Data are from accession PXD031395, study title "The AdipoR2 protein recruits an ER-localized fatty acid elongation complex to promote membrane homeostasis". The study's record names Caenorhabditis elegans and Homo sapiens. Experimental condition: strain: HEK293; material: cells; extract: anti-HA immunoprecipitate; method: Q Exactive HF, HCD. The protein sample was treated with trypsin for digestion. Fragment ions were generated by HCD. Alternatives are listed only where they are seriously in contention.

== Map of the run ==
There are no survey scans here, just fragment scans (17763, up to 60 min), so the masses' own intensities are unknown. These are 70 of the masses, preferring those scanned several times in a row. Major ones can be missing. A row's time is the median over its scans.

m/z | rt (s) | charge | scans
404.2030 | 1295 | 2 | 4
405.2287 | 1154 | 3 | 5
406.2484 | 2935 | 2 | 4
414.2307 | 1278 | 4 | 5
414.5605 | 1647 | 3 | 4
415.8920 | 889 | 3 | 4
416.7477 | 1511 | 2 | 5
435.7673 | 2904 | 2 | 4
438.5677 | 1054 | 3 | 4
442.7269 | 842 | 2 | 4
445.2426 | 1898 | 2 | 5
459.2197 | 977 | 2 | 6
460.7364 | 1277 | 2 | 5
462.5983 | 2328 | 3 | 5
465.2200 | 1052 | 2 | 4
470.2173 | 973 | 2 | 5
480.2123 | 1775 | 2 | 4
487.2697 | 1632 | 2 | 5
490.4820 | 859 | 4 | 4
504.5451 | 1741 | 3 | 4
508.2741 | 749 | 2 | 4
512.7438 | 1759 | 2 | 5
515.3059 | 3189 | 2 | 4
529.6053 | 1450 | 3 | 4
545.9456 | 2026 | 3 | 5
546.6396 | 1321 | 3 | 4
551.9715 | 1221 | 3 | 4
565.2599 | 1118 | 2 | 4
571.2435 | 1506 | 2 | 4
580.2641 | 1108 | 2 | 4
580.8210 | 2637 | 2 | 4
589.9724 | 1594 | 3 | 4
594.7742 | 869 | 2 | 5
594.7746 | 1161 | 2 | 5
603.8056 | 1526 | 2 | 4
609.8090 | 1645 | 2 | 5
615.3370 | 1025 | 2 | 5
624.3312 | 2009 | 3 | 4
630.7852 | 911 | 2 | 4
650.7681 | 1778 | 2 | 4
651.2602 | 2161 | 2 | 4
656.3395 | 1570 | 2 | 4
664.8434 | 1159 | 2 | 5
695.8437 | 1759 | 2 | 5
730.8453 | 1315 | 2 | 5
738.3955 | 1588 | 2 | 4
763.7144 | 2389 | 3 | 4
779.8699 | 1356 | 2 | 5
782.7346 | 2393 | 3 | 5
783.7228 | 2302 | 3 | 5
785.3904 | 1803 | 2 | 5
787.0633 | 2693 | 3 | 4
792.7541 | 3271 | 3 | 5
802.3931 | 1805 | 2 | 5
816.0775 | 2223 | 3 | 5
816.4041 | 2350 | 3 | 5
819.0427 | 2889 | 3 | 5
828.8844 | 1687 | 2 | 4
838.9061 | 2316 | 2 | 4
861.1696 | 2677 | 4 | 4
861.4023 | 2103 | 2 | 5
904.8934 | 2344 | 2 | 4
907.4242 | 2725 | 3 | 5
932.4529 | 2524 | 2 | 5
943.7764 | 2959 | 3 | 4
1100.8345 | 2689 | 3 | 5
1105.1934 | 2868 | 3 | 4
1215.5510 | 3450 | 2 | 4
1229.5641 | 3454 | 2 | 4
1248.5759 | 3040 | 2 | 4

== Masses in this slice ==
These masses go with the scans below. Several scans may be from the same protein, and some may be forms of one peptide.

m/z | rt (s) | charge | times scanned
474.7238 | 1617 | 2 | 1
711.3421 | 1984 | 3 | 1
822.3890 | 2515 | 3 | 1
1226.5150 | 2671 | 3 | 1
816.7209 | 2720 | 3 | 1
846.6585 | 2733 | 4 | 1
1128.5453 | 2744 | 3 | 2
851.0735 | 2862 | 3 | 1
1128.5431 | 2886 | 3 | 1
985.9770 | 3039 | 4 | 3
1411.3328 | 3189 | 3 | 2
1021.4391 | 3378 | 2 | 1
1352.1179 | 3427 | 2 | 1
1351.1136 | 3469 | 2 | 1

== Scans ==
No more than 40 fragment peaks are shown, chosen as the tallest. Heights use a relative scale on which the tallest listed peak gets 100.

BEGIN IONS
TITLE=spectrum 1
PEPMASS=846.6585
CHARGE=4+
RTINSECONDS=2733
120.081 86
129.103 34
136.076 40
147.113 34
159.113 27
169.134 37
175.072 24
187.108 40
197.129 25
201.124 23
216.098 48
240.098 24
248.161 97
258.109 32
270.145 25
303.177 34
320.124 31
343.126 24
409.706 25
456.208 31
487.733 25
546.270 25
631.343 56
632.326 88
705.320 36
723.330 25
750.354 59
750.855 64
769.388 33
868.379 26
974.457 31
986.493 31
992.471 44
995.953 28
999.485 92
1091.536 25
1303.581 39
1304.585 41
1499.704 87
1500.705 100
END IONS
Fragment annotation: 147.11 = y1 +K, 248.16 = y2 +T, 632.33 = y6, 769.39 = y7 +H, 1303.58 = y12, 1499.70 = y14 +PV, 750.35 = y14(2+), 216.10 = b2 +QS, 723.33 = b7, 129.10 = y1-H2O, 343.13 = b4-NH3, 456.21 = b5-NH3, 705.32 = b7-H2O, 992.47 = b10-H2O, 1091.54 = b11-H2O, 159.11 = internal-SV-CO, 169.13 = internal-PV-CO, 175.07 = internal-SS, 187.11 = internal-SV, 197.13 = internal-PV, 201.12 = internal-SL, 270.15 = internal-PAT, 136.08 = immonium Y, 750.86 = y14(2+) iso1, 1304.59 = y12 iso1, 1500.71 = y14 iso1
Top candidate: QSSGLYSLSSVVSVTSSSQPVTC[Methylthio]NVAHPATN[Deamidated]TK
Confidence: 80%
Alternatives: other, 20%

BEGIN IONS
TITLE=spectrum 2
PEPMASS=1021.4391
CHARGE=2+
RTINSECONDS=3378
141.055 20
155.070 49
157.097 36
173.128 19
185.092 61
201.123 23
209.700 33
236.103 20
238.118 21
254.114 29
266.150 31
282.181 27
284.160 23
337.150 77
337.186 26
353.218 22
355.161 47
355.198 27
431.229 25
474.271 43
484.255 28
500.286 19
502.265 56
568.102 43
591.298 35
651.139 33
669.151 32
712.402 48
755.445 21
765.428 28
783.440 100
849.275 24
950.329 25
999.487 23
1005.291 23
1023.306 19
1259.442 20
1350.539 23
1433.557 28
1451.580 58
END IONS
Fragment annotation: 591.30 = y6, 1259.44 = y12, 355.20 = b4, 502.27 = b5 +F, 712.40 = b7 +PL, 783.44 = b8 +A, 1350.54 = b13, 1451.58 = b14 +T, 201.12 = y2-H2O, 238.12 = b3-H2O, 337.19 = b4-H2O, 484.26 = b5-H2O, 765.43 = b8-H2O, 474.27 = a5, 755.45 = a8, 266.15 = internal-PSV-H2O, 282.18 = internal-PLA, 284.16 = internal-PSV, 431.23 = internal-PSVF, 568.10 = internal-PC[Methylthio]C[Methylthio]GD, 669.15 = internal-PC[Methylthio]C[Methylthio]GDT
Top candidate: APSVFPLAPC[Methylthio]C[Methylthio]GDTPSSTVT
Confidence: 90%

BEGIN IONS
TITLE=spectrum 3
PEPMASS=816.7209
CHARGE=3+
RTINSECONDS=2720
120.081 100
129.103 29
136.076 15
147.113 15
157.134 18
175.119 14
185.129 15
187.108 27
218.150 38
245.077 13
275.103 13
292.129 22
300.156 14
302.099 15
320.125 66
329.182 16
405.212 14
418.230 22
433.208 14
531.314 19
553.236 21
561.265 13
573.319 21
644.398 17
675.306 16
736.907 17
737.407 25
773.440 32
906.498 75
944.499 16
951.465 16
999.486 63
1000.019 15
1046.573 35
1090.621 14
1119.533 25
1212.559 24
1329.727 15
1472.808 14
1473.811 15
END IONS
Fragment annotation: 175.12 = y1 +R, 573.32 = y5, 906.50 = y8 +PHV, 1090.62 = y10 +AL, 1472.81 = y14, 736.91 = y14(2+), 185.13 = b2 +AL, 300.16 = b3 +D, 157.13 = a2, 302.10 = internal-DEG, 737.41 = y14(2+) iso1, 1473.81 = y14 iso1
Top candidate: ALDEGAGPC[Methylthio]DPGEVALPHVAPMVR at M+1
Confidence: 90%
Protein: SH2 domain-containing protein 3A (SH2D3A, Q9BRG2)

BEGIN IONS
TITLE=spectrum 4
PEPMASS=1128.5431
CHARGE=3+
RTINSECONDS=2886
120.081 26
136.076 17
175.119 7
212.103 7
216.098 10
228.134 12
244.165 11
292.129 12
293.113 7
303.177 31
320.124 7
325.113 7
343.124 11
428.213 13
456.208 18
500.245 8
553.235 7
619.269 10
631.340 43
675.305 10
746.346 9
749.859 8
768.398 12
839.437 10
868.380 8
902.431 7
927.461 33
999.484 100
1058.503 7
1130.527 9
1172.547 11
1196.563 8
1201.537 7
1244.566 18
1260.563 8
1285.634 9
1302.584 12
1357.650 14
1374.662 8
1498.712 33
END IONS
Fragment annotation: 631.34 = y6, 768.40 = y7 +H, 839.44 = y8 +A, 1201.54 = y11 +C[Methylthio]NV, 1302.58 = y12 +T, 1498.71 = y14 +PV, 749.86 = y14(2+), 1374.66 = y27(2+), 216.10 = b2 +QS, 343.12 = b4-NH3, 456.21 = b5-NH3, 619.27 = b6-NH3, 136.08 = immonium Y
Top candidate: QSSGLYSLSSVVSVTSSSQ[Deamidated]PVTC[Methylthio]NVAHPATNTK
Confidence: 55%
Alternatives: QSSGLYSLSSVVSVTSSSQPVTC[Methylthio]NVAHPATNTK at M+1, 20%; other, 25%
Deamidation and a 13C precursor both add about 1 Da.

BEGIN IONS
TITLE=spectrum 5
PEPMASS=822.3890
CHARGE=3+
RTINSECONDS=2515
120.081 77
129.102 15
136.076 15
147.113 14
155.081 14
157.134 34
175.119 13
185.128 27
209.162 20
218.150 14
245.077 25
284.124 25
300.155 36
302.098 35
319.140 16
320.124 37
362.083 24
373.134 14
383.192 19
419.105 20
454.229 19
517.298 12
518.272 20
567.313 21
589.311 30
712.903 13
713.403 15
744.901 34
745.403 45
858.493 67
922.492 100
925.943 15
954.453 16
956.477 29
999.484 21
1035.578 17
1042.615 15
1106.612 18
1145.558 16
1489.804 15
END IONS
Fragment annotation: 175.12 = y1 +R, 518.27 = y4 +PM[Oxidation]V, 589.31 = y5 +A, 922.49 = y8 +PHV, 1035.58 = y9 +L, 1106.61 = y10 +A, 744.90 = y14(2+), 185.13 = b2 +AL, 300.16 = b3 +D, 858.49 = y8-CH4SO, 1042.62 = y10-CH4SO, 712.90 = y14-CH4SO(2+), 157.13 = a2, 284.12 = internal-PGE, 302.10 = internal-DEG, 362.08 = internal-PC[Methylthio]D, 373.13 = internal-DEGA, 383.19 = internal-PGEV, 419.11 = internal-GPC[Methylthio]D, 454.23 = internal-PGEVA, 567.31 = internal-PGEVAL, 713.40 = y14-CH4SO(2+) iso1, 745.40 = y14(2+) iso1
Top candidate: ALDEGAGPC[Methylthio]DPGEVALPHVAPM[Oxidation]VR at M+2
Confidence: 80%
Alternatives: ALDEGAGPC[Methylthio]DPGEVALPHVAP[Oxidation]MVR at M+2, 10%
The site of the modification is ambiguous.
Protein: SH2 domain-containing protein 3A (SH2D3A, Q9BRG2)

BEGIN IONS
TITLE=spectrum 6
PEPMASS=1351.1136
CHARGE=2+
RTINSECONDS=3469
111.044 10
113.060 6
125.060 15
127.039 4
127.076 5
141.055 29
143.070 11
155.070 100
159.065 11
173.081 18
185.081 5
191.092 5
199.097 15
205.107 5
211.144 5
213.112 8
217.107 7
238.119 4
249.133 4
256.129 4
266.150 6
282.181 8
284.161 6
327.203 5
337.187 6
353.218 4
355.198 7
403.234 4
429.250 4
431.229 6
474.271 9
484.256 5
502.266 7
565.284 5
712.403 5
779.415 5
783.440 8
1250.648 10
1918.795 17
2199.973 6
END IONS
Against scan 2, this peptide measures about 659.35 Da heavier. The peaks in common include scan 2's b4, b5, b7 and b8. Moved by the same mass: scan 2's y6 to 1250.65 (y12 here), y12 to 1918.80 (y18 here).
Fragment annotation: 565.28 = y5, 779.42 = y7 +TL, 1250.65 = y12, 1918.80 = y18, 2199.97 = y21 +PLA, 256.13 = b3 +APS, 355.20 = b4 +V, 502.27 = b5 +F, 712.40 = b7 +PL, 783.44 = b8 +A, 238.12 = b3-H2O, 337.19 = b4-H2O, 484.26 = b5-H2O, 327.20 = a4, 474.27 = a5, 266.15 = internal-PSV-H2O, 282.18 = internal-PLA, 284.16 = internal-PSV, 429.25 = internal-FPLA, 431.23 = internal-PSVF
Top candidate: APSVFPLAPC[Methylthio]C[Methylthio]GDTPSSTVTLGC[Methylthio]LVK
Confidence: 90%

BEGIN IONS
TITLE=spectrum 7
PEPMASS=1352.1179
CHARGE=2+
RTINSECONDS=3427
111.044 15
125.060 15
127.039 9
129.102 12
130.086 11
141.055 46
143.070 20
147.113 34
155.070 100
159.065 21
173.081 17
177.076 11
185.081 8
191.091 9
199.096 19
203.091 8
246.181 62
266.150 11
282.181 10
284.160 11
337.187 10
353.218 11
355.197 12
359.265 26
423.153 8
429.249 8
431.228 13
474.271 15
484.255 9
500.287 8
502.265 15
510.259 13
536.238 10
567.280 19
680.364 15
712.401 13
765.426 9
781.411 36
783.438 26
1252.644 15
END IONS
Fragment annotation: 147.11 = y1 +K, 246.18 = y2 +V, 359.27 = y3 +L, 510.26 = y4 +C[Trioxidation], 567.28 = y5 +G, 680.36 = y6 +L, 781.41 = y7 +T, 1252.64 = y12, 355.20 = b4, 502.27 = b5 +F, 712.40 = b7 +PL, 783.44 = b8 +A, 129.10 = y1-H2O, 130.09 = y1-NH3, 337.19 = b4-H2O, 484.26 = b5-H2O, 765.43 = b8-H2O, 474.27 = a5, 266.15 = internal-PSV-H2O, 282.18 = internal-PLA, 284.16 = internal-PSV, 423.15 = internal-TLGC[Trioxidation], 429.25 = internal-FPLA, 431.23 = internal-PSVF
Top candidate: APSVFPLAPC[Methylthio]C[Methylthio]GDTPSSTVTLGC[Trioxidation]LVK
Confidence: 40%
Alternatives: other, 60%

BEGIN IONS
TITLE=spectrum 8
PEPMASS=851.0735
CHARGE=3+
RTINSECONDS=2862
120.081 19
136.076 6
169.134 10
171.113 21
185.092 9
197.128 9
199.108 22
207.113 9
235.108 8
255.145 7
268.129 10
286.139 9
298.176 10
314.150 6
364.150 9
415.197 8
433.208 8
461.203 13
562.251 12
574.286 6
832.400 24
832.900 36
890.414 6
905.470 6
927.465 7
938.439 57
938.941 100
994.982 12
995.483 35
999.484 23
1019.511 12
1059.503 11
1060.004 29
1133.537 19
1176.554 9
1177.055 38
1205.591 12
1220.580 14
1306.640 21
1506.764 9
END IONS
Fragment annotation: 1220.58 = y10, 832.40 = y14(2+), 938.44 = y16(2+) +PD, 994.98 = y17(2+) +L, 1059.50 = y18(2+) +E, 1176.55 = y20(2+) +SF, 199.11 = b2 +TP, 286.14 = b3 +S, 433.21 = b4 +F, 562.25 = b5 +E, 255.15 = y2-NH3, 268.13 = b3-H2O, 415.20 = b4-H2O, 171.11 = a2, 364.15 = internal-SFE, 461.20 = internal-PSFE, 574.29 = internal-PSFEL, 120.08 = immonium F, 136.08 = immonium Y, 832.90 = y14(2+) iso1, 938.94 = y16(2+) iso1, 995.48 = y17(2+) iso1, 1060.00 = y18(2+) iso1, 1177.06 = y20(2+) iso1
Top candidate: TPSFELPDASERPPTYC[Methylthio]ELVPR at M+1
Confidence: 90%
Protein: SH2 domain-containing protein 3A (SH2D3A, Q9BRG2)

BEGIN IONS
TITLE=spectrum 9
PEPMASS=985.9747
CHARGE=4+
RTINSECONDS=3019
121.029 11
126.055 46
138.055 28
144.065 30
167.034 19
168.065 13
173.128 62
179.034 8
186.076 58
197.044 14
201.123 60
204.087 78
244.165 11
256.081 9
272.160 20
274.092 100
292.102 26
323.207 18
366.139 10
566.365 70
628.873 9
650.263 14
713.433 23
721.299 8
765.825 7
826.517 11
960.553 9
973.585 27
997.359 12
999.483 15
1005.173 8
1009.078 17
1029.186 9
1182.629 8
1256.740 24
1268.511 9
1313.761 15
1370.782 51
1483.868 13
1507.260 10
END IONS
Fragment annotation: -
Top candidate: no peptide assigned

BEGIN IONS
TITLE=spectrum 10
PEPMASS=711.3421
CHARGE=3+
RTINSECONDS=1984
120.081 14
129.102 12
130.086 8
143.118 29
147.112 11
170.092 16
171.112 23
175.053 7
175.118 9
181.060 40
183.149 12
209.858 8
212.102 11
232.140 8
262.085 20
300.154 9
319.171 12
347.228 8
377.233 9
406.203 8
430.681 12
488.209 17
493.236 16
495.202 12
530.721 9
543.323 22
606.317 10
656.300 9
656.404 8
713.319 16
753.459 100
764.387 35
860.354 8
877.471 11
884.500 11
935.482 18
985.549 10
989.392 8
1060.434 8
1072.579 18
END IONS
Fragment annotation: 175.12 = y1 +R, 543.32 = y5, 656.40 = y6 +I, 753.46 = y7 +P, 377.23 = y7(2+), 884.50 = y8 +M, 985.55 = y9 +T, 1072.58 = y10 +S, 488.21 = b4, 656.30 = b6 +PA, 713.32 = b7 +G, 860.35 = b8 +M[Oxidation], 430.68 = b8(2+), 989.39 = b9 +E, 495.20 = b9(2+), 1060.43 = b10 +A, 530.72 = b10(2+)
Top candidate: SREDPAGM[Oxidation]EASTMPISALPR
Confidence: 99%
Protein: SH2 domain-containing protein 3A (SH2D3A, Q9BRG2)

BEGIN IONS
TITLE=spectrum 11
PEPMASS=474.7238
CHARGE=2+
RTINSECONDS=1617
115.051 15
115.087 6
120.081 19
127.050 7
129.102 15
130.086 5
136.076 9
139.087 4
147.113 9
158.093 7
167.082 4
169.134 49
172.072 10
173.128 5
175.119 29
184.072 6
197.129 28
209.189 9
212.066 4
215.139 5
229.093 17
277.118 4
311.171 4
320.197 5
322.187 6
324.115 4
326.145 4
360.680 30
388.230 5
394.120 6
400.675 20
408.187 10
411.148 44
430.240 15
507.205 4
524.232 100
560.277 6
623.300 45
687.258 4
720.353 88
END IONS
Fragment annotation: 175.12 = y1 +R, 324.12 = y2 +C[Methylthio], 411.15 = y3 +S, 524.23 = y4 +I, 623.30 = y5 +V, 720.35 = y6 +P, 360.68 = y6(2+), 115.05 = b2 +GG, 229.09 = b3 +N, 326.15 = b4 +P, 158.09 = y1-NH3, 394.12 = y3-NH3, 507.21 = y4-NH3, 212.07 = b3-NH3, 408.19 = b5-NH3, 169.13 = internal-PV-CO, 172.07 = internal-GN, 197.13 = internal-PV, 311.17 = internal-NPV
Top candidate: GGNPVISC[Methylthio]R
Confidence: 99%
Protein: SH2 domain-containing protein 3A (SH2D3A, Q9BRG2)

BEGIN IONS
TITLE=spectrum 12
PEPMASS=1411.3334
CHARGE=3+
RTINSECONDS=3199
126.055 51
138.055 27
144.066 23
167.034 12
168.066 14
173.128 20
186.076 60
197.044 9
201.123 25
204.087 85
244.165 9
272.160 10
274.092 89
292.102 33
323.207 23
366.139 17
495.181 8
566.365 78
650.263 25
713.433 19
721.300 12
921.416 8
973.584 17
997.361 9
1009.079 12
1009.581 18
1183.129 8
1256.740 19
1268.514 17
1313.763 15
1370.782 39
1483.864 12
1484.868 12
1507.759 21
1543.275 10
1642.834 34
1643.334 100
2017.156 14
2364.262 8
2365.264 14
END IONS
Fragment annotation: 244.17 = y2 +PK, 566.37 = y5 +PPK, 713.43 = y6 +F, 973.58 = y8 +FI, 1256.74 = y11 +PSV, 1313.76 = y12 +G, 1370.78 = y13 +G, 1483.86 = y14 +L, 2017.16 = y19, 1009.08 = y19(2+), 2364.26 = y22 +PTC[Methylthio], 201.12 = b2 +TV, 272.16 = b3 +A, 921.42 = b9, 1268.51 = b12 +PTC[Methylthio], 173.13 = a2, 138.06 = oxonium HexNAc fragment, 144.07 = oxonium HexNAc fragment, 168.07 = oxonium HexNAc-2H2O, 186.08 = oxonium HexNAc-H2O, 204.09 = oxonium HexNAc, 274.09 = oxonium NeuAc-H2O, 292.10 = oxonium NeuAc, 366.14 = oxonium HexHexNAc, 1642.83 = Y0(2+), 323.21 = internal-PPK, 650.26 = internal-PSTC[Methylthio]SK, 1009.58 = y19(2+) iso1, 1484.87 = y14 iso1, 1643.33 = Y0(2+) iso1, 2365.26 = y22 iso1
Top candidate: TVAPSTC[Methylthio]SKPTC[Methylthio]PPPELLGGPSVFIFPPKPK + O-linked sugar of composition HexNAc1Hex1NeuAc2 (+947.323 Da) (site open)
Confidence: 90%

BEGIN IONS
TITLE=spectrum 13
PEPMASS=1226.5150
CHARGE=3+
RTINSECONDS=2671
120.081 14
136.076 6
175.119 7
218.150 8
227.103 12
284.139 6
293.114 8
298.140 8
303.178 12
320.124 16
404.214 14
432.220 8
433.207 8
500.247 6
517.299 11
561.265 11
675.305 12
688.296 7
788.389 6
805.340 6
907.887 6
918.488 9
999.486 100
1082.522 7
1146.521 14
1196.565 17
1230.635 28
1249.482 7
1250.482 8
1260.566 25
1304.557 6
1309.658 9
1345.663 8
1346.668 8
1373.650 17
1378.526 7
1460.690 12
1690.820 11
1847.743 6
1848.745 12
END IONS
Fragment annotation: 175.12 = y1 +R, 805.34 = y6, 1249.48 = y10, 1378.53 = y11 +E, 1847.74 = y14 +PWW, 1304.56 = b13, 1250.48 = y10 iso1, 1848.75 = y14 iso1
Top candidate: VPSVQGTSPSQSC[Methylthio]PEPEAPWWEAEEDEEEENR at M+3
Confidence: 60%
Alternatives: other, 40%
Protein: SH2 domain-containing protein 3A (SH2D3A, Q9BRG2), if the peptide is right

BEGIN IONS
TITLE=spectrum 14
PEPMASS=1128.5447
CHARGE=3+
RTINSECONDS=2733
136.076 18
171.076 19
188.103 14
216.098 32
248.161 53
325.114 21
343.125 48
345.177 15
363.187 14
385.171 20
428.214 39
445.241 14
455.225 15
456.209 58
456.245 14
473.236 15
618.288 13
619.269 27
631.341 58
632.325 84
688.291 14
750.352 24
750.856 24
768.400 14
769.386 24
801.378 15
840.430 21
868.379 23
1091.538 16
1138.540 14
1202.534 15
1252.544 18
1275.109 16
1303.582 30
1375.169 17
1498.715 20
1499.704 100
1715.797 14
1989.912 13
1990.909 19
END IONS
Fragment annotation: 248.16 = y2 +TK, 363.19 = y3 +N[Deamidated], 632.33 = y6 +PAT, 769.39 = y7 +H, 840.43 = y8 +A, 1202.53 = y11 +C[Methylthio]NV, 1303.58 = y12 +T, 1499.70 = y14 +PV, 750.35 = y14(2+), 1989.91 = y19, 216.10 = b2 +QS, 473.24 = b5 +SGL, 345.18 = y3-H2O, 343.13 = b4-NH3, 455.23 = b5-H2O, 456.21 = b5-NH3, 618.29 = b6-H2O, 619.27 = b6-NH3, 1091.54 = b11-H2O, 188.10 = a2, 445.24 = a5, 385.17 = internal-PATN[Deamidated], 136.08 = immonium Y, 750.86 = y14(2+) iso1, 1990.91 = y19 iso1
Top candidate: QSSGLYSLSSVVSVTSSSQPVTC[Methylthio]NVAHPATN[Deamidated]TK
Confidence: 90%

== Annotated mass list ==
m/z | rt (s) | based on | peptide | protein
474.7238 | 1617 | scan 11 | GGNPVISC[Methylthio]R | SH2D3A
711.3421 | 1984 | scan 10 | SREDPAGM[Oxidation]EASTMPISALPR | SH2D3A
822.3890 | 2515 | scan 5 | ALDEGAGPC[Methylthio]DPGEVALPHVAPM[Oxidation]VR at M+2 (site uncertain) | SH2D3A
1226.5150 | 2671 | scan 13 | VPSVQGTSPSQSC[Methylthio]PEPEAPWWEAEEDEEEENR at M+3 (uncertain) | SH2D3A, if the peptide is right
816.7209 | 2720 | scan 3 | ALDEGAGPC[Methylthio]DPGEVALPHVAPMVR at M+1 | SH2D3A
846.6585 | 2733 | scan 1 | QSSGLYSLSSVVSVTSSSQPVTC[Methylthio]NVAHPATN[Deamidated]TK (uncertain) | -
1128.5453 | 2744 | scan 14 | QSSGLYSLSSVVSVTSSSQPVTC[Methylthio]NVAHPATN[Deamidated]TK | -
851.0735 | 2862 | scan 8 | TPSFELPDASERPPTYC[Methylthio]ELVPR at M+1 | SH2D3A
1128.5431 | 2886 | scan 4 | QSSGLYSLSSVVSVTSSSQ[Deamidated]PVTC[Methylthio]NVAHPATNTK (uncertain) | -
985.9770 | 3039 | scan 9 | unknown | -
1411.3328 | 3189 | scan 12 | TVAPSTC[Methylthio]SKPTC[Methylthio]PPPELLGGPSVFIFPPKPK and O-linked sugar of composition HexNAc1Hex1NeuAc2 (+947.323 Da), position not fixed by the fragments | -
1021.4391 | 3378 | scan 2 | APSVFPLAPC[Methylthio]C[Methylthio]GDTPSSTVT | -
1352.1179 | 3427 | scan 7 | APSVFPLAPC[Methylthio]C[Methylthio]GDTPSSTVTLGC[Trioxidation]LVK (only a guess) | -
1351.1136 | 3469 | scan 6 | APSVFPLAPC[Methylthio]C[Methylthio]GDTPSSTVTLGC[Methylthio]LVK | -

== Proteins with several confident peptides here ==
- Scans 3, 5, 8, 10 and 11: 4 peptides of SH2 domain-containing protein 3A (SH2D3A, Q9BRG2). These scans cover residues 44-52, 158-177, 216-237 and 456-479 of its 576 residues. Scan 13 may belong here too.